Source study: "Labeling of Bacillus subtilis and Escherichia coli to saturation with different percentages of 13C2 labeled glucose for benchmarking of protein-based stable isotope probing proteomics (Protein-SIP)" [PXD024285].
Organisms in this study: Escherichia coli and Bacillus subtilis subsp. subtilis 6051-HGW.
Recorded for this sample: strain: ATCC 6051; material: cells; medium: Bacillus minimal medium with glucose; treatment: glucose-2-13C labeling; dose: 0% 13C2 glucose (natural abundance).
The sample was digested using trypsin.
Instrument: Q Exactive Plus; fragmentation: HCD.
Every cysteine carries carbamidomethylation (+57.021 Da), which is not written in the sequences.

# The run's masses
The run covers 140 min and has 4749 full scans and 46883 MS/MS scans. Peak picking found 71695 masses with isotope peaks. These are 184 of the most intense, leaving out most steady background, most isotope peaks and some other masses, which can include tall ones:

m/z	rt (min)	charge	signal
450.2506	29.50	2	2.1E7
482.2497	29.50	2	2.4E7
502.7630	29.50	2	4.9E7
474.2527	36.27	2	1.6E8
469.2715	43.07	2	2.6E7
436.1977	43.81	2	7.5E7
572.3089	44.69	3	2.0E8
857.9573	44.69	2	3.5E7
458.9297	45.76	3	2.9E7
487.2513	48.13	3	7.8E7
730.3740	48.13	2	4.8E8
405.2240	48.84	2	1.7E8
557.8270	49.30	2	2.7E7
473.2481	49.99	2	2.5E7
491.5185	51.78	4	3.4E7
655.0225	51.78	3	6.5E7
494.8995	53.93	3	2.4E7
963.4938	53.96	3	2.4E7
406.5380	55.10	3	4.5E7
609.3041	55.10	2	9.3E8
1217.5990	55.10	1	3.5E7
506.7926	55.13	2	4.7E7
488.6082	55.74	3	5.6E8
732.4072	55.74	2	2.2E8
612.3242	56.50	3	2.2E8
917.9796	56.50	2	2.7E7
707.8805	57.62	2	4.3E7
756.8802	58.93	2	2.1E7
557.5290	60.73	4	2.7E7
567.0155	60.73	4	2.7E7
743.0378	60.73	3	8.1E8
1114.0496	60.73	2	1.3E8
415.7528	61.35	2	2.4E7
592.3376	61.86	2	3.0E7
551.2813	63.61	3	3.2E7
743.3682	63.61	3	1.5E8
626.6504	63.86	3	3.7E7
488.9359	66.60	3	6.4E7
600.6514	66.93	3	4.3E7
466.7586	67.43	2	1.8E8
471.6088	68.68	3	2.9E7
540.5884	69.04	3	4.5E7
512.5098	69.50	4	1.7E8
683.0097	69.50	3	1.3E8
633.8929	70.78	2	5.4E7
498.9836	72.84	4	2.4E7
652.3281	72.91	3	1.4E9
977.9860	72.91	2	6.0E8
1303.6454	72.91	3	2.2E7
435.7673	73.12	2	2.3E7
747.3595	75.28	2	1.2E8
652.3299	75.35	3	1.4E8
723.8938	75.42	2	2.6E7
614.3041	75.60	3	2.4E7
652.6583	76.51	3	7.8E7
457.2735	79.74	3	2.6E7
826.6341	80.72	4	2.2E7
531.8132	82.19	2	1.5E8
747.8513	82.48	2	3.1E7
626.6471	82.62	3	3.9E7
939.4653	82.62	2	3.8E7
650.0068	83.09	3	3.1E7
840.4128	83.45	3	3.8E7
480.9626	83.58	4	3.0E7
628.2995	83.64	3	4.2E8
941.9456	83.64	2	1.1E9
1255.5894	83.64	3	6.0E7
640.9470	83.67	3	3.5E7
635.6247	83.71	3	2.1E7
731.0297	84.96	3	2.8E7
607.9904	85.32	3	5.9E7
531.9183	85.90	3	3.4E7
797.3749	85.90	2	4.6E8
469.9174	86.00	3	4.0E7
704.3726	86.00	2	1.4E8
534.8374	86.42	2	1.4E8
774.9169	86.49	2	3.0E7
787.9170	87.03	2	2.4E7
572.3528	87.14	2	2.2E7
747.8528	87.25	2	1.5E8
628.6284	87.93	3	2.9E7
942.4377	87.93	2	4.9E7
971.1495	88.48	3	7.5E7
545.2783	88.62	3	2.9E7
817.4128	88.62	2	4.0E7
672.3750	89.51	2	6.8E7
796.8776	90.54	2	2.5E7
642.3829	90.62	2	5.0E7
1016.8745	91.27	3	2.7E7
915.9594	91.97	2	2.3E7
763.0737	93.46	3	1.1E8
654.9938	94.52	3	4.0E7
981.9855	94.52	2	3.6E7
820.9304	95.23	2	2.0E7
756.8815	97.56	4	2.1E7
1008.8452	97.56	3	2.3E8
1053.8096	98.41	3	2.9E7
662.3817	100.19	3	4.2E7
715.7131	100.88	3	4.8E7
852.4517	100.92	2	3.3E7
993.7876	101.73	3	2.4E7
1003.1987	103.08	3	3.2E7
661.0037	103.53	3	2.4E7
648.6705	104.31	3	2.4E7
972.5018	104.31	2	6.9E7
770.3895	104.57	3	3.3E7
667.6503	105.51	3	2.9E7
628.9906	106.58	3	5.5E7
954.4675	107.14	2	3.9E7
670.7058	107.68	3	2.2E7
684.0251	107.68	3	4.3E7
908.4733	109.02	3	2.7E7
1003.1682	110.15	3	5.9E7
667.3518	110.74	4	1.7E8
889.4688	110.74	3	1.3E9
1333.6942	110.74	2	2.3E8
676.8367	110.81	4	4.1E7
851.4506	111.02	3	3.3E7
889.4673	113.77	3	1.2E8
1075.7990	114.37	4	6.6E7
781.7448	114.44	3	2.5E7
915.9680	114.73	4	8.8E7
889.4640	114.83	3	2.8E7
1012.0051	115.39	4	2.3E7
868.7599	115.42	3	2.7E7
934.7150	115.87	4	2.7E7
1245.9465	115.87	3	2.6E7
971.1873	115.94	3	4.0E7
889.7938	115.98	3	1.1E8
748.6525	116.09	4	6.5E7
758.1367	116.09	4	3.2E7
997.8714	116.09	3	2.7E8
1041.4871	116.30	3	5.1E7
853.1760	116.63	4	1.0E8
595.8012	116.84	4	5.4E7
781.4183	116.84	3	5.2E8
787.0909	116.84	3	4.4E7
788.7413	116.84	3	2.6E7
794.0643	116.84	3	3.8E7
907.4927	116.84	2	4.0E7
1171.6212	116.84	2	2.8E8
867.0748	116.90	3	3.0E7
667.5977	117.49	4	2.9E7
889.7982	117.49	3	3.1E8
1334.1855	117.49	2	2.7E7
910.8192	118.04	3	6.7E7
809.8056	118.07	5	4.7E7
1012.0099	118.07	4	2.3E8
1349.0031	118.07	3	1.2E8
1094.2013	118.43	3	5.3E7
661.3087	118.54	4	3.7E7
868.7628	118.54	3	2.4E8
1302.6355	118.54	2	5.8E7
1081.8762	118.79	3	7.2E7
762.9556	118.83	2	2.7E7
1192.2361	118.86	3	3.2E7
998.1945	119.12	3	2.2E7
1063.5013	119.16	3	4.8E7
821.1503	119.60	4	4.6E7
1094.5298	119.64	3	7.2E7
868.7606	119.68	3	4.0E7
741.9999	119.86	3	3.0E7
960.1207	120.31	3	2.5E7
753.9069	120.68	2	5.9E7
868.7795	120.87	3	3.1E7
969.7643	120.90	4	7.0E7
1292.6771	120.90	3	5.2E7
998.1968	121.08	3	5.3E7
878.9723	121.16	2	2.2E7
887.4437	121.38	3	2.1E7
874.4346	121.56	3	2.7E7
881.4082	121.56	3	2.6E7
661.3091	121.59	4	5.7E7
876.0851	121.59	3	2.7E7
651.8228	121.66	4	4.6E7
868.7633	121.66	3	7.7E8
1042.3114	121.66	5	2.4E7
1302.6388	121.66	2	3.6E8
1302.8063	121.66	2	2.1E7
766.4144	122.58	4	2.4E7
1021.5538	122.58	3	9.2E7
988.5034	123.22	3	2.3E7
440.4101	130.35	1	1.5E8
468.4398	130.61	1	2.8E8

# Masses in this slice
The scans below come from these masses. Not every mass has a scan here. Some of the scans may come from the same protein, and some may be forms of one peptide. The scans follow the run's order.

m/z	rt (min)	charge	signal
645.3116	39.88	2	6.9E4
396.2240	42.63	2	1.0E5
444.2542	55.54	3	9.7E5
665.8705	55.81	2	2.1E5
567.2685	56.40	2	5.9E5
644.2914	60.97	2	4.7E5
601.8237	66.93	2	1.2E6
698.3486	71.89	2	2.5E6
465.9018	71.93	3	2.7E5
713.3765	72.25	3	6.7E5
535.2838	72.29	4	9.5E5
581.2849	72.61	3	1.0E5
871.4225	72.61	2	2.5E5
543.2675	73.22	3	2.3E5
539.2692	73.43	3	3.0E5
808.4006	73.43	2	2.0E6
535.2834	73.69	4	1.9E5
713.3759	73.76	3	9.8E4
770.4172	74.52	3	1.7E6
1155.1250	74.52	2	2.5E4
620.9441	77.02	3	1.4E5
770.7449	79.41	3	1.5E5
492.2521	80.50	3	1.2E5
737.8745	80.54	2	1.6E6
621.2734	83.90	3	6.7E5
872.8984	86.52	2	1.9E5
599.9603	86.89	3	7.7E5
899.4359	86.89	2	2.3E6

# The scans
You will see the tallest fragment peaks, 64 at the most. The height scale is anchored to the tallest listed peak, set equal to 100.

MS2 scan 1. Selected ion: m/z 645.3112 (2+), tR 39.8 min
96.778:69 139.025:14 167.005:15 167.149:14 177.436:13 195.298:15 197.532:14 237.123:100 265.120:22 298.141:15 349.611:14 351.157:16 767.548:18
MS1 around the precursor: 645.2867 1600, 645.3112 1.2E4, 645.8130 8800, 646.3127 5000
Labelled peaks:
| m/z | ion |
|---|---|
| 265.120 | b2+ |
| 351.157 | y6-NH3++ |
| 237.123 | a2+ |
Sequences that fit:
  TYVAHSYYGTK - about even, 60%
Source protein: tRNA nuclease WapA (wapA, Q07833), if the peptide is right

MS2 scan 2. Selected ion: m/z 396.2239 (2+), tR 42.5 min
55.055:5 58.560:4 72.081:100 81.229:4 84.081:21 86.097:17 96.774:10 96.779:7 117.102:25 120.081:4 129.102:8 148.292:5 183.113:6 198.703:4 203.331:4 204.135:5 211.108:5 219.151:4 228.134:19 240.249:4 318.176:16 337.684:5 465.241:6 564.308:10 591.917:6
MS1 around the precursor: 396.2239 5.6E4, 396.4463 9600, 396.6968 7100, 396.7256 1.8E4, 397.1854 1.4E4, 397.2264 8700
Labelled peaks:
| m/z | ion |
|---|---|
| 204.135 | y2+ |
| 318.176 | y3+ |
| 465.241 | y4+ |
| 564.308 | y5+ |
| 228.134 | b2+ |
| 129.102 | y1-H2O+ |
| 211.108 | b2-NH3+ |
| 72.081 | immonium V |
| 84.081 | immonium K-NH3 |
| 120.081 | immonium F |
Sequences that fit:
  VQVFNGK - almost certain, 99%
Source protein: tRNA nuclease WapA (wapA, Q07833)

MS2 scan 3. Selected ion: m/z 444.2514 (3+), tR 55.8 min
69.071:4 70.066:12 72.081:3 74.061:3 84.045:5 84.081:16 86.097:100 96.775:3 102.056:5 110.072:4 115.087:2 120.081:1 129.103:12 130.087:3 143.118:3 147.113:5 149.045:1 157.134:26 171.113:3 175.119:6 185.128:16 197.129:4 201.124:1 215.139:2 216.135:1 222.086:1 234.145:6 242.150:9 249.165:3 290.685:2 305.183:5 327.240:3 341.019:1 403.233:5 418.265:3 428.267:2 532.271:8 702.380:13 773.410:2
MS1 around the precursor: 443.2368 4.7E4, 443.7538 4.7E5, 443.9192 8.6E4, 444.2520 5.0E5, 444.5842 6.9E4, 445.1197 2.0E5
Labelled peaks:
| m/z | ion |
|---|---|
| 147.113 | y1+ |
| 74.061 | y1++ |
| 234.145 | y2+ |
| 305.183 | y3+ |
| 418.265 | y4+ |
| 428.267 | b3+ |
| 129.103 | y1-H2O+ |
| 130.087 | y1-NH3+ |
| 216.135 | y2-H2O+ |
| 201.124 | y4-NH3++ |
| 157.134 | int(IA-CO) |
| 185.128 | int(IA) |
| 70.066 | immonium P |
| 84.045 | immonium E-H2O |
| 84.081 | immonium K-NH3 |
| 86.097 | immonium L/I |
| 102.056 | immonium E |
Sequences that fit:
  KIWPTSAEIASK - highly likely, 90%
Source protein: tRNA nuclease WapA (wapA, Q07833)

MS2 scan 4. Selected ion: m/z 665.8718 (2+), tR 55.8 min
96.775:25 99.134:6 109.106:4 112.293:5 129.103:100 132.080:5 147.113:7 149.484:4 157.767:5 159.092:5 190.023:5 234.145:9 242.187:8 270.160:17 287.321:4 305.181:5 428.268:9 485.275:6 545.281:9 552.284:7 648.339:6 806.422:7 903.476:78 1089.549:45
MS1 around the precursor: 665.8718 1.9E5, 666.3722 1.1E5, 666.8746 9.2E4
Same neutral mass as scan 3, in a different charge state and at about the same time. Recurring here: that scan's b3+, y1+, y2+ and y3+.
Labelled peaks:
| m/z | ion |
|---|---|
| 147.113 | y1+ |
| 234.145 | y2+ |
| 305.181 | y3+ |
| 806.422 | y8+ |
| 903.476 | y9+ |
| 1089.549 | y10+ |
| 545.281 | y10++ |
| 242.187 | b2+ |
| 428.268 | b3+ |
| 129.103 | y1-H2O+ |
| 159.092 | immonium W |
Sequences that fit:
  KIWPTSAEIASK - almost certain, 99%
Source protein: tRNA nuclease WapA (wapA, Q07833)

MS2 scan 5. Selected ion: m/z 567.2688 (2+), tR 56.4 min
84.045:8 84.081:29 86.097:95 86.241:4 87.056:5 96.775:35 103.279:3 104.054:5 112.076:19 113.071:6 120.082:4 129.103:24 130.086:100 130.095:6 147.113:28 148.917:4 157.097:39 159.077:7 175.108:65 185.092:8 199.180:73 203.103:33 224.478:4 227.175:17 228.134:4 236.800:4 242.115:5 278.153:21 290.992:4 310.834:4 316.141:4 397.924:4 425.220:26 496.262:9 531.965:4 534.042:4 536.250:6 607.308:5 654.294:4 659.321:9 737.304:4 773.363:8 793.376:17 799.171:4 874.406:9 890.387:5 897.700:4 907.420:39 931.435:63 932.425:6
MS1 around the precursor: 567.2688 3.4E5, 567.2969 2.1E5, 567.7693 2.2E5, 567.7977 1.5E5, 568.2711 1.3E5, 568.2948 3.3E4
Labelled peaks:
| m/z | ion |
|---|---|
| 147.113 | y1+ |
| 278.153 | y2+ |
| 425.220 | y3+ |
| 496.262 | y4+ |
| 659.321 | y5+ |
| 773.363 | y6+ |
| 874.406 | y7+ |
| 931.435 | y8+ |
| 203.103 | b2+ |
| 129.103 | y1-H2O+ |
| 130.086 | y1-NH3+ |
| 185.092 | b2-H2O+ |
| 242.115 | b3-H2O+ |
| 175.108 | a2+ |
| 159.077 | int(TG) |
| 84.081 | immonium K-NH3 |
| 87.056 | immonium N |
| 104.054 | immonium M |
| 120.082 | immonium F |
Sequences that fit:
  TTGTNYAFMK - almost certain, 99%
Source protein: tRNA nuclease WapA (wapA, Q07833)

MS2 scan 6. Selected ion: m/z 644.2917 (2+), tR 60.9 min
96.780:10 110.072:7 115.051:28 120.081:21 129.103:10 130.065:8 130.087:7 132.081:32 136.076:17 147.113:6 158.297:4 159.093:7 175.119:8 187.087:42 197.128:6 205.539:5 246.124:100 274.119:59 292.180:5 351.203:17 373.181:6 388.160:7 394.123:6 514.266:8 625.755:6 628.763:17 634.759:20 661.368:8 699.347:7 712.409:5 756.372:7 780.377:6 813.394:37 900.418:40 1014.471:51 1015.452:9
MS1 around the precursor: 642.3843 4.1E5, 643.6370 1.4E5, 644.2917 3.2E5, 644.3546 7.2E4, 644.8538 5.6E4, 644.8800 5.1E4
Labelled peaks:
| m/z | ion |
|---|---|
| 147.113 | y1+ |
| 351.203 | y3+ |
| 514.266 | y4+ |
| 699.347 | y6+ |
| 756.372 | y7+ |
| 813.394 | y8+ |
| 900.418 | y9+ |
| 1014.471 | y10+ |
| 274.119 | b2+ |
| 388.160 | b3+ |
| 129.103 | y1-H2O+ |
| 130.087 | y1-NH3+ |
| 246.124 | a2+ |
| 115.051 | int(GG) |
| 120.081 | immonium F |
| 136.076 | immonium Y |
| 159.093 | immonium W |
Sequences that fit:
  SWNSGGANYGFK - almost certain, 99%
Source protein: tRNA nuclease WapA (wapA, Q07833)

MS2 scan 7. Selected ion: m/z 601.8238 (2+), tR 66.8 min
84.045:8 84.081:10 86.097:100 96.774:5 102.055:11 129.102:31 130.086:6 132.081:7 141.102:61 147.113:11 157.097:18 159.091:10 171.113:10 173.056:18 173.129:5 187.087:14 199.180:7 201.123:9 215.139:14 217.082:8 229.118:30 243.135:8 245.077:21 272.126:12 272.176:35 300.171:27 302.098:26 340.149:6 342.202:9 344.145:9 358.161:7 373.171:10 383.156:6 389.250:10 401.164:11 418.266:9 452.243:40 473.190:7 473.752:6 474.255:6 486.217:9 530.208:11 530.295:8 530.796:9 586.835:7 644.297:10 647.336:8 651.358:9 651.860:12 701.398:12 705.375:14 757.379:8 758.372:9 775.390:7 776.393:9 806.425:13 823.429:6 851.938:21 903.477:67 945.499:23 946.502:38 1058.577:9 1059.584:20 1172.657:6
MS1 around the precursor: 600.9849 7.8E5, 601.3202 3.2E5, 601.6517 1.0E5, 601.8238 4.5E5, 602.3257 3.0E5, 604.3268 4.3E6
Against scan 4, the neutral mass is about 128.10 Da lighter. Recurring here: scan 4's y1+, y8+ and y9+. Moved by the same mass: that scan's b3+ to 300.171 (b2+ here).
Labelled peaks:
| m/z | ion |
|---|---|
| 147.113 | y1+ |
| 418.266 | y4+ |
| 705.375 | y7+ |
| 806.425 | y8+ |
| 903.477 | y9+ |
| 452.243 | y9++ |
| 300.171 | b2+ |
| 129.102 | y1-H2O+ |
| 130.086 | y1-NH3+ |
| 272.176 | a2+ |
| 486.217 | int(PTSAE) |
| 84.045 | immonium E-H2O |
| 84.081 | immonium K-NH3 |
| 86.097 | immonium L/I |
| 102.055 | immonium E |
| 159.091 | immonium W |
Sequences that fit:
  IWPTSAEIASK - almost certain, 99%
Source protein: tRNA nuclease WapA (wapA, Q07833)
Probably mixed in: VGDEVEIIGLQEENKK, 3+, precursor 600.65. Ions: b2+ 157.097, b3+ 272.126, y3+ 389.250, b4+ 401.164, y5+ 647.336, y6+ 775.390, y8+ 945.499

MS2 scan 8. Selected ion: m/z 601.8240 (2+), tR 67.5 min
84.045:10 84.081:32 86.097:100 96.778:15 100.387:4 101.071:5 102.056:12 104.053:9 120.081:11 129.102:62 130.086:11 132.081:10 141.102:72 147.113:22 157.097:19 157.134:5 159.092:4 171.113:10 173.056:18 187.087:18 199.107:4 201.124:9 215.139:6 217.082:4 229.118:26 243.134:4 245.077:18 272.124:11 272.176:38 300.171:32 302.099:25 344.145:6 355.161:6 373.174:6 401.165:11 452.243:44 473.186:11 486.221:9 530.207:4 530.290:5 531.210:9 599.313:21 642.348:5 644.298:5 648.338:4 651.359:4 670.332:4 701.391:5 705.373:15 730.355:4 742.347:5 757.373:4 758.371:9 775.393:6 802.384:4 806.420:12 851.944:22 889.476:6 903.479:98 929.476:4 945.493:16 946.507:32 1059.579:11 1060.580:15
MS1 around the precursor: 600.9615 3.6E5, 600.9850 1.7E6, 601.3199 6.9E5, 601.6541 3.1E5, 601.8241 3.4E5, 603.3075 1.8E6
The same precursor as scan 7. The peaks in common include that scan's b2+, y1+, y7+, y8+, y9+ and y9++.
Labelled peaks:
| m/z | ion |
|---|---|
| 147.113 | y1+ |
| 705.373 | y7+ |
| 806.420 | y8+ |
| 903.479 | y9+ |
| 452.243 | y9++ |
| 300.171 | b2+ |
| 129.102 | y1-H2O+ |
| 130.086 | y1-NH3+ |
| 530.290 | y5-NH3+ |
| 272.176 | a2+ |
| 486.221 | int(PTSAE) |
| 84.045 | immonium E-H2O |
| 84.081 | immonium K-NH3 |
| 86.097 | immonium L/I |
| 102.056 | immonium E |
| 159.092 | immonium W |
Sequences that fit:
  IWPTSAEIASK - highly likely, 90%
Source protein: tRNA nuclease WapA (wapA, Q07833)

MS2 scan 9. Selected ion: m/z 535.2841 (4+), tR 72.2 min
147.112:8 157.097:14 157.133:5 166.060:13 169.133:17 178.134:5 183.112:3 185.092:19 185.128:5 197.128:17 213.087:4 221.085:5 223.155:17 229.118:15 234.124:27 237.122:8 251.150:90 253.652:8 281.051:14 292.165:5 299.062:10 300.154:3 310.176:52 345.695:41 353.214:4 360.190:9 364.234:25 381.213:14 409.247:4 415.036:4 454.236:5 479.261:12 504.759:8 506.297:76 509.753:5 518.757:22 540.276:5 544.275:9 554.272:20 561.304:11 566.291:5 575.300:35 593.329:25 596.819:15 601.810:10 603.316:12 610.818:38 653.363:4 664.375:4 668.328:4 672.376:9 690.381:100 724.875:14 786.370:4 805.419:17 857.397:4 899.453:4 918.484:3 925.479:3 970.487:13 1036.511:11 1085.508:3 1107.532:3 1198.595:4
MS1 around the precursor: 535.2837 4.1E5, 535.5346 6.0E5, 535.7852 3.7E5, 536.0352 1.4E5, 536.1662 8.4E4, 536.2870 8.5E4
Labelled peaks:
| m/z | ion |
|---|---|
| 147.112 | y1+ |
| 310.176 | y2+ |
| 409.247 | y3+ |
| 506.297 | y4+ |
| 253.652 | y4++ |
| 593.329 | y5+ |
| 690.381 | y6+ |
| 345.695 | y6++ |
| 918.484 | y8+ |
| 251.150 | b2+ |
| 364.234 | b3+ |
| 479.261 | b4+ |
| 664.375 | b6+ |
| 454.236 | b9++ |
| 1036.511 | b10+ |
| 518.757 | b10++ |
| 575.300 | b11++ |
| 610.818 | b12++ |
| 724.875 | b14++ |
| 292.165 | y2-H2O+ |
| 672.376 | y6-H2O+ |
| 509.753 | b10-H2O++ |
| 566.291 | b11-H2O++ |
| 601.810 | b12-H2O++ |
| 223.155 | a2+ |
| 157.097 | int(PS-CO) |
| 157.133 | int(LA-CO) |
| 169.133 | int(PV-CO) |
| 185.092 | int(PS) |
| 185.128 | int(LA) |
| 197.128 | int(PV) |
| 213.087 | int(DP) |
| 229.118 | int(LD) |
| 300.154 | int(ALD) |
| 360.190 | int(PVY) |
| 381.213 | int(PSPV) |
| 544.275 | int(PSPVY) |
Sequences that fit:
  LHLDGKDGAELALDPSPVYK - almost certain, 99%
Source protein: tRNA nuclease WapA (wapA, Q07833)

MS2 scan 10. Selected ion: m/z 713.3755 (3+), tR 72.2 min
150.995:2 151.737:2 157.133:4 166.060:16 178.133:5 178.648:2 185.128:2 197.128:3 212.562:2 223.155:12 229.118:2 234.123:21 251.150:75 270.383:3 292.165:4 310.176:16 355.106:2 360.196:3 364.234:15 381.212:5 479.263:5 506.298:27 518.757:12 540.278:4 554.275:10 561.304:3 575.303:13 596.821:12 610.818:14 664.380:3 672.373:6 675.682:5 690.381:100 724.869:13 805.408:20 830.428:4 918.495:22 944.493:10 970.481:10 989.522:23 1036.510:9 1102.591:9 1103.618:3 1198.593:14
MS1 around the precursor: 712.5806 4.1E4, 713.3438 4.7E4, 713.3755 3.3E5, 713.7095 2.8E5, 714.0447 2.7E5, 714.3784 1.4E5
The same neutral mass as scan 9, at another charge and at about the same time. Recurring here: scan 9's b10++, b11++, b12++, b14++, y2+, y4+, y6+ and y8+.
Labelled peaks:
| m/z | ion |
|---|---|
| 310.176 | y2+ |
| 506.298 | y4+ |
| 690.381 | y6+ |
| 805.408 | y7+ |
| 918.495 | y8+ |
| 989.522 | y9+ |
| 830.428 | y16++ |
| 944.493 | y18++ |
| 675.682 | y19+++ |
| 251.150 | b2+ |
| 364.234 | b3+ |
| 479.263 | b4+ |
| 664.380 | b6+ |
| 1036.510 | b10+ |
| 518.757 | b10++ |
| 575.303 | b11++ |
| 610.818 | b12++ |
| 724.869 | b14++ |
| 292.165 | y2-H2O+ |
| 672.373 | y6-H2O+ |
| 223.155 | a2+ |
| 157.133 | int(LA-CO) |
| 185.128 | int(LA) |
| 197.128 | int(PV) |
| 229.118 | int(LD) |
| 381.212 | int(PSPV) |
Sequences that fit:
  LHLDGKDGAELALDPSPVYK - almost certain, 99%
Source protein: tRNA nuclease WapA (wapA, Q07833)

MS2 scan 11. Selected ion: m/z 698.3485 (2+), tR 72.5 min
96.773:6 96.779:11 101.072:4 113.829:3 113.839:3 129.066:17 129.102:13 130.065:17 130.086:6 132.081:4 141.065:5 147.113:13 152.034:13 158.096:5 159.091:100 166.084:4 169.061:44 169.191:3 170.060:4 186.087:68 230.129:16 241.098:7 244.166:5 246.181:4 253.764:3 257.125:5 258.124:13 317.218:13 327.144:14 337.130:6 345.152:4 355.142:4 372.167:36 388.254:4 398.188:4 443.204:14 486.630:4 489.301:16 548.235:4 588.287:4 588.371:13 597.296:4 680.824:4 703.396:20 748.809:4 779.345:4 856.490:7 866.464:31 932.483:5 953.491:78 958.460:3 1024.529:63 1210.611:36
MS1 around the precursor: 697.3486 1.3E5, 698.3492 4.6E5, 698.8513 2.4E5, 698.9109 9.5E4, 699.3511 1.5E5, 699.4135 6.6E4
Labelled peaks:
| m/z | ion |
|---|---|
| 147.113 | y1+ |
| 246.181 | y2+ |
| 317.218 | y3+ |
| 388.254 | y4+ |
| 489.301 | y5+ |
| 588.371 | y6+ |
| 703.396 | y7+ |
| 866.464 | y8+ |
| 953.491 | y9+ |
| 1024.529 | y10+ |
| 1210.611 | y11+ |
| 186.087 | b2+ |
| 372.167 | b3+ |
| 443.204 | b4+ |
| 129.102 | y1-H2O+ |
| 130.086 | y1-NH3+ |
| 597.296 | y11-NH3++ |
| 169.061 | b2-NH3+ |
| 355.142 | b3-NH3+ |
| 230.129 | int(WA-CO) |
| 258.124 | int(WA) |
| 327.144 | int(WAS-H2O) |
| 345.152 | int(WAS) |
| 101.072 | immonium Q |
| 159.091 | immonium W |
Sequences that fit:
  GQWASYDVTAAVK - almost certain, 99%
Source protein: tRNA nuclease WapA (wapA, Q07833)

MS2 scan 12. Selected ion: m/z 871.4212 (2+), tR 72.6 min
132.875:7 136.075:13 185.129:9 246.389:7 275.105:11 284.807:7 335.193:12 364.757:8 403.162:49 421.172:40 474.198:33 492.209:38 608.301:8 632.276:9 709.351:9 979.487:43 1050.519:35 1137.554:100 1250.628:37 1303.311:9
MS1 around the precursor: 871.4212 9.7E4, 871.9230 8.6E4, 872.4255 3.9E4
Labelled peaks:
| m/z | ion |
|---|---|
| 335.193 | y3+ |
| 608.301 | y5+ |
| 709.351 | y6+ |
| 979.487 | y9+ |
| 1050.519 | y10+ |
| 1137.554 | y11+ |
| 1250.628 | y12+ |
| 421.172 | b3+ |
| 492.209 | b4+ |
| 275.105 | b2-H2O+ |
| 403.162 | b3-H2O+ |
| 474.198 | b4-H2O+ |
| 185.129 | int(AI) |
| 136.075 | immonium Y |
Sequences that fit:
  EYQAISAGNVTSWSTK - almost certain, 99%
Source protein: tRNA nuclease WapA (wapA, Q07833)

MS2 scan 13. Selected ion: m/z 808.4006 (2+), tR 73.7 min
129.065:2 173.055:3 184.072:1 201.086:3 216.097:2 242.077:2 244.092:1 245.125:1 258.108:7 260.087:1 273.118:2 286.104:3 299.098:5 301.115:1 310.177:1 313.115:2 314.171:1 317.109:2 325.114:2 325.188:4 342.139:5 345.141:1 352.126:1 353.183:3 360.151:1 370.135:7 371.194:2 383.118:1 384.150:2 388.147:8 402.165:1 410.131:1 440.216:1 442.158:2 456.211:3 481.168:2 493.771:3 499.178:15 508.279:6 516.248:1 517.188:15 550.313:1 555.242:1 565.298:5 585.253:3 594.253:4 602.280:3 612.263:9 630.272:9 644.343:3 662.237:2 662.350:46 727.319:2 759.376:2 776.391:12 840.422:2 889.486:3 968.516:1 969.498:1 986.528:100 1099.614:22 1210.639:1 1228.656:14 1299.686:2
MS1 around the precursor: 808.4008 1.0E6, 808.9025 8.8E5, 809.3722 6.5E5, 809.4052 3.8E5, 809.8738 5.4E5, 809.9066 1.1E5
Labelled peaks:
| m/z | ion |
|---|---|
| 310.177 | y2+ |
| 508.279 | y4+ |
| 565.298 | y5+ |
| 662.350 | y6+ |
| 776.391 | y7+ |
| 889.486 | y8+ |
| 986.528 | y9+ |
| 493.771 | y9++ |
| 1099.614 | y10+ |
| 550.313 | y10++ |
| 1228.656 | y11+ |
| 1299.686 | y12+ |
| 173.055 | b2+ |
| 260.087 | b3+ |
| 317.109 | b4+ |
| 388.147 | b5+ |
| 517.188 | b6+ |
| 630.272 | b7+ |
| 727.319 | b8+ |
| 840.422 | b9+ |
| 644.343 | y6-H2O+ |
| 759.376 | y7-NH3+ |
| 968.516 | y9-H2O+ |
| 969.498 | y9-NH3+ |
| 1210.639 | y11-H2O+ |
| 242.077 | b3-H2O+ |
| 299.098 | b4-H2O+ |
| 370.135 | b5-H2O+ |
| 499.178 | b6-H2O+ |
| 612.263 | b7-H2O+ |
| 360.151 | a5+ |
| 602.280 | a7+ |
| 129.065 | int(GA) |
| 201.086 | int(AE) |
| 216.097 | int(SGA) |
| 258.108 | int(GAE) |
| 273.118 | int(GSGA) |
| 314.171 | int(AEL) |
| 325.188 | int(PIN) |
| 345.141 | int(SGAE) |
| 353.183 | int(PGPT) |
| 371.194 | int(GAEL) |
| 516.248 | int(PGPTY) |
Sequences that fit:
  DGSGAELPINPGPTYK - almost certain, 99%
Source protein: tRNA nuclease WapA (wapA, Q07833)

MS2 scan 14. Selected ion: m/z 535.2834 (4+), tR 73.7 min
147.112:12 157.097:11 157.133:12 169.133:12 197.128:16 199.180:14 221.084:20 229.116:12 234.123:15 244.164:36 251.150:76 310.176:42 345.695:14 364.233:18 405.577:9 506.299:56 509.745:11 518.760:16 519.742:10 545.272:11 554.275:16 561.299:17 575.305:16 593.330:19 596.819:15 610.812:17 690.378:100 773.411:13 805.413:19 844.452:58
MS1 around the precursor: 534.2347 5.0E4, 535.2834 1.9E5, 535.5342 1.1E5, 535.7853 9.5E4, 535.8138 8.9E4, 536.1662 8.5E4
The same neutral mass as scan 10, in a different charge state, but 2 min later. The peaks in common include scan 10's b3+, b10++, b11++, b12++, y2+, y4+, y6+ and y7+.
Labelled peaks:
| m/z | ion |
|---|---|
| 147.112 | y1+ |
| 310.176 | y2+ |
| 506.299 | y4+ |
| 593.330 | y5+ |
| 690.378 | y6+ |
| 345.695 | y6++ |
| 805.413 | y7+ |
| 251.150 | b2+ |
| 364.233 | b3+ |
| 518.760 | b10++ |
| 575.305 | b11++ |
| 610.812 | b12++ |
| 773.411 | b15++ |
| 509.745 | b10-H2O++ |
| 169.133 | int(PV-CO) |
| 197.128 | int(PV) |
| 229.116 | int(LD) |
Sequences that fit:
  LHLDGKDGAELALDPSPVYK - almost certain, 99%
Source protein: tRNA nuclease WapA (wapA, Q07833)

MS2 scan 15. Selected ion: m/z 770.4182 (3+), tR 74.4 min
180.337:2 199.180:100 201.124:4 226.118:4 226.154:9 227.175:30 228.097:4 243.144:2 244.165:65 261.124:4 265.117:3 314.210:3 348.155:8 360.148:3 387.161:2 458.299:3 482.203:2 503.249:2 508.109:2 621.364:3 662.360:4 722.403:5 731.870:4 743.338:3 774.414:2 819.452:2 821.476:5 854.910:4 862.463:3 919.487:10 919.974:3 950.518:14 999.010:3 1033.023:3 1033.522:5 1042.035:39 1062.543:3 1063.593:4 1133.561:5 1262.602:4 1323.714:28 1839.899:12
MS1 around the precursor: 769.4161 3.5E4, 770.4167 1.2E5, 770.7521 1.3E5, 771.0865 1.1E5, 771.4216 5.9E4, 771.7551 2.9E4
Labelled peaks:
| m/z | ion |
|---|---|
| 244.165 | y2+ |
| 458.299 | y4+ |
| 621.364 | y5+ |
| 722.403 | y6+ |
| 821.476 | y7+ |
| 950.518 | y8+ |
| 1063.593 | y9+ |
| 1323.714 | y11+ |
| 662.360 | y11++ |
| 862.463 | y15++ |
| 919.487 | y16++ |
| 1042.035 | y19++ |
| 227.175 | b2+ |
| 314.210 | b3+ |
| 226.154 | y2-H2O+ |
| 774.414 | y13-H2O++ |
| 1033.023 | y19-H2O++ |
| 1033.522 | y19-NH3++ |
| 199.180 | a2+ |
| 201.124 | int(IS) |
| 243.144 | int(NK) |
| 261.124 | int(PY) |
| 265.117 | int(TY) |
| 360.148 | int(SSAN) |
| 387.161 | int(NSAN) |
| 503.249 | int(PYIE) |
Sequences that fit:
  LISSANSANKPYIEVTYTIPK - almost certain, 99%
Source protein: tRNA nuclease WapA (wapA, Q07833)

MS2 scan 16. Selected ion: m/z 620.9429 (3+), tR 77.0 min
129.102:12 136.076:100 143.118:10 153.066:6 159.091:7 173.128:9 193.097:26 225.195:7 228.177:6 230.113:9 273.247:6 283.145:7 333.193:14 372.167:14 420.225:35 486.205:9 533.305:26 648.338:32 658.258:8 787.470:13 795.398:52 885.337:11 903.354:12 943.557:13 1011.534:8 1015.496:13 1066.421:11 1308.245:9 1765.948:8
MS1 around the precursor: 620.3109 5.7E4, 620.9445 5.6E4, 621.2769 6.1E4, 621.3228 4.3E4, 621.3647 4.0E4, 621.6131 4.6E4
Labelled peaks:
| m/z | ion |
|---|---|
| 333.193 | y2+ |
| 420.225 | y3+ |
| 533.305 | y4+ |
| 648.338 | y5+ |
| 795.398 | y6+ |
| 1015.496 | y8+ |
| 372.167 | b3+ |
| 486.205 | b4+ |
| 658.258 | b6+ |
| 903.354 | b9+ |
| 1066.421 | b10+ |
| 129.102 | y1-H2O+ |
| 885.337 | b9-H2O+ |
| 136.076 | immonium Y |
| 159.091 | immonium W |
Sequences that fit:
  AYHNGDSTGYFDISWK - almost certain, 99%
Source protein: tRNA nuclease WapA (wapA, Q07833)

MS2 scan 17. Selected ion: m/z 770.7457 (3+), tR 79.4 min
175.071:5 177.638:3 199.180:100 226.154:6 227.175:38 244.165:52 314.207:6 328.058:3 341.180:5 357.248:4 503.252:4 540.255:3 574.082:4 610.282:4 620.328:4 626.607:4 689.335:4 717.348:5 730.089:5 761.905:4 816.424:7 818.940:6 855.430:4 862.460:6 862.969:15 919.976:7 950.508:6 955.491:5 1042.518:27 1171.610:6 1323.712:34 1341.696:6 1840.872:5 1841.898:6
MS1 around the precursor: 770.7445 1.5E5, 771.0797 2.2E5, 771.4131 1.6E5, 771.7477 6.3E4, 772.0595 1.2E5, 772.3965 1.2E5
Relative to scan 15, the neutral mass is about 0.98 Da heavier. Shared peaks include scan 15's b2+, b3+, y2+, y8+, y11+ and y15++. Moved by the same mass, divided by the ion's charge: scan 15's y16++ to 919.976, y19++ to 1042.518.
Labelled peaks:
| m/z | ion |
|---|---|
| 244.165 | y2+ |
| 357.248 | y3+ |
| 950.508 | y8+ |
| 1323.712 | y11+ |
| 818.940 | y14++ |
| 862.460 | y15++ |
| 919.976 | y16++ |
| 955.491 | y17++ |
| 1042.518 | y19++ |
| 227.175 | b2+ |
| 314.207 | b3+ |
| 226.154 | y2-H2O+ |
| 199.180 | a2+ |
| 175.071 | int(SS) |
Sequences that fit:
  LISSAN(deam)SANKPYIEVTYTIPK - highly likely, 90%
  LISSANSAN(deam)KPYIEVTYTIPK - less likely, 5%
Too few site-determining ions to place the modification firmly.
Source protein: tRNA nuclease WapA (wapA, Q07833)

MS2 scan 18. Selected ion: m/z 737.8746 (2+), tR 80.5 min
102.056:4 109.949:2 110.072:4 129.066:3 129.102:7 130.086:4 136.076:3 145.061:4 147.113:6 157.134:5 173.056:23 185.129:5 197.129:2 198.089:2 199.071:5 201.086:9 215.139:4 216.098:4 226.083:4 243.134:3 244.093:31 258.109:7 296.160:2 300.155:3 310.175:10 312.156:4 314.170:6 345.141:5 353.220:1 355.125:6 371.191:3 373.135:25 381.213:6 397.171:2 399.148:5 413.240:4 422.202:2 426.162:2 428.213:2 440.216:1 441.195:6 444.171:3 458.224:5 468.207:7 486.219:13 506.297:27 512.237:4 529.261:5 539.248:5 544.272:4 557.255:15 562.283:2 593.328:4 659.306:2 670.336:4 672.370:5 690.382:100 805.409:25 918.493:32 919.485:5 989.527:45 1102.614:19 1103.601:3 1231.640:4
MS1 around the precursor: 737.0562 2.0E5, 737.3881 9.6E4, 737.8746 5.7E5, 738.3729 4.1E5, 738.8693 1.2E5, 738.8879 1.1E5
Relative to scan 14, the neutral mass is about 663.37 Da lighter. Recurring here: that scan's y1+, y2+, y4+, y5+, y6+ and y7+.
Labelled peaks:
| m/z | ion |
|---|---|
| 147.113 | y1+ |
| 310.175 | y2+ |
| 506.297 | y4+ |
| 593.328 | y5+ |
| 690.382 | y6+ |
| 805.409 | y7+ |
| 918.493 | y8+ |
| 989.527 | y9+ |
| 1102.614 | y10+ |
| 173.056 | b2+ |
| 244.093 | b3+ |
| 373.135 | b4+ |
| 486.219 | b5+ |
| 557.255 | b6+ |
| 670.336 | b7+ |
| 129.102 | y1-H2O+ |
| 130.086 | y1-NH3+ |
| 672.370 | y6-H2O+ |
| 226.083 | b3-H2O+ |
| 355.125 | b4-H2O+ |
| 468.207 | b5-H2O+ |
| 539.248 | b6-H2O+ |
| 145.061 | a2+ |
| 216.098 | a3+ |
| 345.141 | a4+ |
| 458.224 | a5+ |
| 529.261 | a6+ |
| 129.066 | int(GA) |
| 157.134 | int(LA-CO) |
| 185.129 | int(LA) |
| 197.129 | int(PV) |
| 201.086 | int(AE) |
| 215.139 | int(EL-CO) |
| 243.134 | int(EL) |
| 258.109 | int(GAE) |
| 296.160 | int(AEL-H2O) |
| 300.155 | int(ALD) |
| 314.170 | int(AEL) |
| 371.191 | int(GAEL) |
| 381.213 | int(PSPV) |
| 397.171 | int(DPSP) |
| 413.240 | int(LALD) |
| 544.272 | int(PSPVY) |
| 102.056 | immonium E |
| 136.076 | immonium Y |
Sequences that fit:
  DGAELALDPSPVYK - almost certain, 99%
Source protein: tRNA nuclease WapA (wapA, Q07833)

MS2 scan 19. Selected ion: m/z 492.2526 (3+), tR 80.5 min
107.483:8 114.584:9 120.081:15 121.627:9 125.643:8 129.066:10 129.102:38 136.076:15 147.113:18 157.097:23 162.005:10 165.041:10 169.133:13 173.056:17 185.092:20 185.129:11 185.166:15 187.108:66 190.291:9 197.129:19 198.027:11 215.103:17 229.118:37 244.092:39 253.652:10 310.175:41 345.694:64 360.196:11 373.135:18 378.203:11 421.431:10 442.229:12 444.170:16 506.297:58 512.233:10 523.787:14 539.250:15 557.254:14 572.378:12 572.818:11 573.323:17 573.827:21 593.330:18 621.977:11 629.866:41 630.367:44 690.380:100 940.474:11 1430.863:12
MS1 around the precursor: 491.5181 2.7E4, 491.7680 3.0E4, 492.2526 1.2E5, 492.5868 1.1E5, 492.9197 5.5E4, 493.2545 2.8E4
Same neutral mass as scan 18, in a different charge state and at about the same time. Shared peaks include that scan's b3+, b4+, b6+, y1+, y2+, y4+, y5+ and y6+.
Labelled peaks:
| m/z | ion |
|---|---|
| 147.113 | y1+ |
| 310.175 | y2+ |
| 506.297 | y4+ |
| 253.652 | y4++ |
| 593.330 | y5+ |
| 690.380 | y6+ |
| 345.694 | y6++ |
| 173.056 | b2+ |
| 244.092 | b3+ |
| 373.135 | b4+ |
| 557.254 | b6+ |
| 129.102 | y1-H2O+ |
| 539.250 | b6-H2O+ |
| 129.066 | int(GA) |
| 157.097 | int(PS-CO) |
| 169.133 | int(PV-CO) |
| 185.092 | int(PS) |
| 185.129 | int(LA) |
| 197.129 | int(PV) |
| 229.118 | int(LD) |
| 136.076 | immonium Y |
Sequences that fit:
  DGAELALDPSPVYK - almost certain, 99%
Source protein: tRNA nuclease WapA (wapA, Q07833)

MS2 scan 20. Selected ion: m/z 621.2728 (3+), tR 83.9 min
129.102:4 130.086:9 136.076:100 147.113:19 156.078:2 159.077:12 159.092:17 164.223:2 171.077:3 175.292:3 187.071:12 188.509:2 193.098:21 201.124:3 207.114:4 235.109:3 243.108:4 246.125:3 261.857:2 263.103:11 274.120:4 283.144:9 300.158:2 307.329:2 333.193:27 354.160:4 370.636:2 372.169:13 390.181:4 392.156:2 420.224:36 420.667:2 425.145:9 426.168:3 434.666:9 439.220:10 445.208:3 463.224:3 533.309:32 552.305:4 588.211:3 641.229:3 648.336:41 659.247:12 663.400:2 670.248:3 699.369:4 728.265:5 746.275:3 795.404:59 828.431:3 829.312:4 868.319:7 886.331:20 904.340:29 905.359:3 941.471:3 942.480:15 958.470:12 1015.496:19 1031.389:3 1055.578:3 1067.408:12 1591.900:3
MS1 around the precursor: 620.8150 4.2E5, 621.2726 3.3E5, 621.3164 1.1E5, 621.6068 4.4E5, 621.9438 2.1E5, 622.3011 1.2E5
Against scan 16, the neutral mass is about 0.99 Da heavier. Shared peaks include that scan's b3+, y2+, y3+, y4+, y5+, y6+ and y8+. Shifted by that mass: that scan's b6+ to 659.247, b9+ to 904.340, b10+ to 1067.408.
Labelled peaks:
| m/z | ion |
|---|---|
| 147.113 | y1+ |
| 333.193 | y2+ |
| 420.224 | y3+ |
| 533.309 | y4+ |
| 648.336 | y5+ |
| 795.404 | y6+ |
| 958.470 | y7+ |
| 1015.496 | y8+ |
| 235.109 | b2+ |
| 372.169 | b3+ |
| 659.247 | b6+ |
| 746.275 | b7+ |
| 904.340 | b9+ |
| 1067.408 | b10+ |
| 129.102 | y1-H2O+ |
| 130.086 | y1-NH3+ |
| 354.160 | b3-H2O+ |
| 641.229 | b6-H2O+ |
| 728.265 | b7-H2O+ |
| 829.312 | b8-H2O+ |
| 886.331 | b9-H2O+ |
| 207.114 | a2+ |
| 159.077 | int(TG) |
| 201.124 | int(IS) |
| 246.125 | int(SW-CO) |
| 263.103 | int(FD) |
| 274.120 | int(SW) |
| 425.145 | int(HN(deam)GD) |
| 426.168 | int(YFD) |
| 136.076 | immonium Y |
| 159.092 | immonium W |
Sequences that fit:
  AYHN(deam)GDSTGYFDISWK - highly likely, 90%
Source protein: tRNA nuclease WapA (wapA, Q07833)

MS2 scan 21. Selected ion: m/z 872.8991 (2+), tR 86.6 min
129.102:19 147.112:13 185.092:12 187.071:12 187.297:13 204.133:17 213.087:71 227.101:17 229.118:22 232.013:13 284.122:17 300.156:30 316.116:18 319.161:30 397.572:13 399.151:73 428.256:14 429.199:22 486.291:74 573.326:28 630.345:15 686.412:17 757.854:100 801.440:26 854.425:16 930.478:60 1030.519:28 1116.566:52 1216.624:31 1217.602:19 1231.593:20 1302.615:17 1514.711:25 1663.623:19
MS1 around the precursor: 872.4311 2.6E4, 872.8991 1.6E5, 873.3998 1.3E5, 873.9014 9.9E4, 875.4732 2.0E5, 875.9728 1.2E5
Labelled peaks:
| m/z | ion |
|---|---|
| 147.112 | y1+ |
| 486.291 | y4+ |
| 573.326 | y5+ |
| 686.412 | y6+ |
| 801.440 | y7+ |
| 930.478 | y8+ |
| 1116.566 | y9+ |
| 1231.593 | y10+ |
| 1302.615 | y11+ |
| 1514.711 | y13+ |
| 757.854 | y13++ |
| 129.102 | y1-H2O+ |
| 213.087 | b2-H2O+ |
| 300.156 | a3+ |
| 185.092 | int(SP) |
| 187.071 | int(DA) |
| 227.101 | int(PE) |
| 229.118 | int(DI) |
| 399.151 | int(PDAD) |
Sequences that fit:
  ETPDADWEDISPELK - almost certain, 99%
Source protein: tRNA nuclease WapA (wapA, Q07833)

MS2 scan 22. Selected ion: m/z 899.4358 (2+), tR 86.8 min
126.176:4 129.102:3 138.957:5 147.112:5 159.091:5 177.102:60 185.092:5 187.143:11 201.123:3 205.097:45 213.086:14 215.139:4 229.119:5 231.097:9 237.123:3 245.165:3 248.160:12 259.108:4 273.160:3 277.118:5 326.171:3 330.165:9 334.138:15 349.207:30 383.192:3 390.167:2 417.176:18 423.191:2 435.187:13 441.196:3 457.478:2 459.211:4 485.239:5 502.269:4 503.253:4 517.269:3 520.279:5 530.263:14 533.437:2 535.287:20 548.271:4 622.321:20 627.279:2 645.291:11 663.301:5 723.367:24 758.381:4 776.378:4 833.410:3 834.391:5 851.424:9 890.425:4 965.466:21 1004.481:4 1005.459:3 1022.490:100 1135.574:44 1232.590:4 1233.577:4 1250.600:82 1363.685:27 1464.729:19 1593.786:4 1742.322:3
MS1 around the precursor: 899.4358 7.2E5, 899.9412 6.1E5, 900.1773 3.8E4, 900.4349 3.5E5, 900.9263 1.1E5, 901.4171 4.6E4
Labelled peaks:
| m/z | ion |
|---|---|
| 147.112 | y1+ |
| 248.160 | y2+ |
| 349.207 | y3+ |
| 535.287 | y4+ |
| 622.321 | y5+ |
| 723.367 | y6+ |
| 851.424 | y7+ |
| 965.466 | y8+ |
| 1022.490 | y9+ |
| 1135.574 | y10+ |
| 1250.600 | y11+ |
| 1363.685 | y12+ |
| 1464.729 | y13+ |
| 1593.786 | y14+ |
| 205.097 | b2+ |
| 334.138 | b3+ |
| 435.187 | b4+ |
| 548.271 | b5+ |
| 663.301 | b6+ |
| 776.378 | b7+ |
| 833.410 | b8+ |
| 129.102 | y1-H2O+ |
| 834.391 | y7-NH3+ |
| 1004.481 | y9-H2O+ |
| 1005.459 | y9-NH3+ |
| 1232.590 | y11-H2O+ |
| 1233.577 | y11-NH3+ |
| 417.176 | b4-H2O+ |
| 530.263 | b5-H2O+ |
| 645.291 | b6-H2O+ |
| 177.102 | a2+ |
| 520.279 | a5+ |
| 890.425 | prec-H2O++ |
| 187.143 | int(TL-CO) |
| 201.123 | int(LD-CO) |
| 213.086 | int(ET-H2O) |
| 215.139 | int(TL) |
| 229.119 | int(LD) |
| 231.097 | int(ET) |
| 259.108 | int(FE-H2O) |
| 277.118 | int(FE) |
| 330.165 | int(TLD) |
| 459.211 | int(ETLD) |
| 159.091 | immonium W |
Sequences that fit:
  GFETLDLGNQTSWTTK - almost certain, 99%
Source protein: tRNA nuclease WapA (wapA, Q07833)

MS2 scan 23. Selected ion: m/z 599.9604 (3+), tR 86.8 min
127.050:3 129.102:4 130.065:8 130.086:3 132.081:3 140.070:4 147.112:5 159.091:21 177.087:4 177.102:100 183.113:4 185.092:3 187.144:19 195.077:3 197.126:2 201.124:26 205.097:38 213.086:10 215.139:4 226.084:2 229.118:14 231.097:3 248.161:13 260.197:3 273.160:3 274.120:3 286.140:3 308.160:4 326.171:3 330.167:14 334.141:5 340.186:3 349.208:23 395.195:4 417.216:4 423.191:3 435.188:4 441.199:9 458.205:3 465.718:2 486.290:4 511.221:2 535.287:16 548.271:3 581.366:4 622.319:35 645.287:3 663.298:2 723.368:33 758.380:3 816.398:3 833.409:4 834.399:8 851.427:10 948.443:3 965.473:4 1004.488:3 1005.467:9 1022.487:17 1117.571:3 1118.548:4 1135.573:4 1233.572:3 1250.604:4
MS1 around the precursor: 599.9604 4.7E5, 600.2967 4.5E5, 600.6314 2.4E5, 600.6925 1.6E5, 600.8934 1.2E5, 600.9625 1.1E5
Same neutral mass as scan 22, in a different charge state and at about the same time. Shared peaks include scan 22's y4+, y5+, y6+, y7+, y8+, y9+, y10+ and y11+.
Labelled peaks:
| m/z | ion |
|---|---|
| 147.112 | y1+ |
| 248.161 | y2+ |
| 349.208 | y3+ |
| 535.287 | y4+ |
| 622.319 | y5+ |
| 723.368 | y6+ |
| 851.427 | y7+ |
| 965.473 | y8+ |
| 1022.487 | y9+ |
| 1135.573 | y10+ |
| 1250.604 | y11+ |
| 205.097 | b2+ |
| 334.141 | b3+ |
| 435.188 | b4+ |
| 548.271 | b5+ |
| 663.298 | b6+ |
| 833.409 | b8+ |
| 129.102 | y1-H2O+ |
| 130.086 | y1-NH3+ |
| 834.399 | y7-NH3+ |
| 417.216 | y7-H2O++ |
| 948.443 | y8-NH3+ |
| 1004.488 | y9-H2O+ |
| 1005.467 | y9-NH3+ |
| 1117.571 | y10-H2O+ |
| 1118.548 | y10-NH3+ |
| 1233.572 | y11-NH3+ |
| 645.287 | b6-H2O+ |
| 758.380 | b7-H2O+ |
| 177.102 | a2+ |
| 187.144 | int(TL-CO) |
| 201.124 | int(LD-CO) |
| 213.086 | int(ET-H2O) |
| 215.139 | int(TL) |
| 229.118 | int(LD) |
| 231.097 | int(ET) |
| 274.120 | int(SW) |
| 286.140 | int(DLG) |
| 330.167 | int(TLD) |
| 159.091 | immonium W |
Sequences that fit:
  GFETLDLGNQTSWTTK - almost certain, 99%
Source protein: tRNA nuclease WapA (wapA, Q07833)

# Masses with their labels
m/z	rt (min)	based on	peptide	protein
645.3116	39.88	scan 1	TYVAHSYYGTK (uncertain)	wapA, if the peptide is right
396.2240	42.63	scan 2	VQVFNGK	wapA
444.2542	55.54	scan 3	KIWPTSAEIASK	wapA
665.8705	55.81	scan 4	KIWPTSAEIASK	wapA
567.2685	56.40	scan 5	TTGTNYAFMK	wapA
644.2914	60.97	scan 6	SWNSGGANYGFK	wapA
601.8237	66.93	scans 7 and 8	IWPTSAEIASK	wapA
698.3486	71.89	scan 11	GQWASYDVTAAVK	wapA
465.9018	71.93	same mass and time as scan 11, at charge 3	GQWASYDVTAAVK	wapA
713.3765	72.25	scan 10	LHLDGKDGAELALDPSPVYK	wapA
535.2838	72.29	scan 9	LHLDGKDGAELALDPSPVYK	wapA
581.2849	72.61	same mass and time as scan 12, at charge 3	EYQAISAGNVTSWSTK	wapA
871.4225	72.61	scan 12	EYQAISAGNVTSWSTK	wapA
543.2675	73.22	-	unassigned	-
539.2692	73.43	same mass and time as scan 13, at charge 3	DGSGAELPINPGPTYK	wapA
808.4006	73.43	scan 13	DGSGAELPINPGPTYK	wapA
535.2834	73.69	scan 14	LHLDGKDGAELALDPSPVYK	wapA
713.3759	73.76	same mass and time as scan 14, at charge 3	LHLDGKDGAELALDPSPVYK	wapA
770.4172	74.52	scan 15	LISSANSANKPYIEVTYTIPK	wapA
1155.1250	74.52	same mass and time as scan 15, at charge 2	LISSANSANKPYIEVTYTIPK	wapA
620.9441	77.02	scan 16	AYHNGDSTGYFDISWK	wapA
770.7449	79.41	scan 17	LISSAN(deam)SANKPYIEVTYTIPK (site uncertain)	wapA
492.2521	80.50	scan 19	DGAELALDPSPVYK	wapA
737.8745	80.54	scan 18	DGAELALDPSPVYK	wapA
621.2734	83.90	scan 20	AYHN(deam)GDSTGYFDISWK	wapA
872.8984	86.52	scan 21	ETPDADWEDISPELK	wapA
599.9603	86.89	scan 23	GFETLDLGNQTSWTTK	wapA
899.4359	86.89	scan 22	GFETLDLGNQTSWTTK	wapA

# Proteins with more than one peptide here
- Scans 2, 3, 4, 5, 6, 7, 8, 9, 10, 11, 12, 13, 14, 15, 16, 17, 18, 19, 20, 21, 22 and 23: 14 peptides of tRNA nuclease WapA (wapA, Q07833). These scans cover residues 105-119, 356-365, 431-455, 469-489, 497-512, 529-544, 547-558, 562-581, 654-676 and 698-713 of its 2334 residues. Scan 1 may belong here too.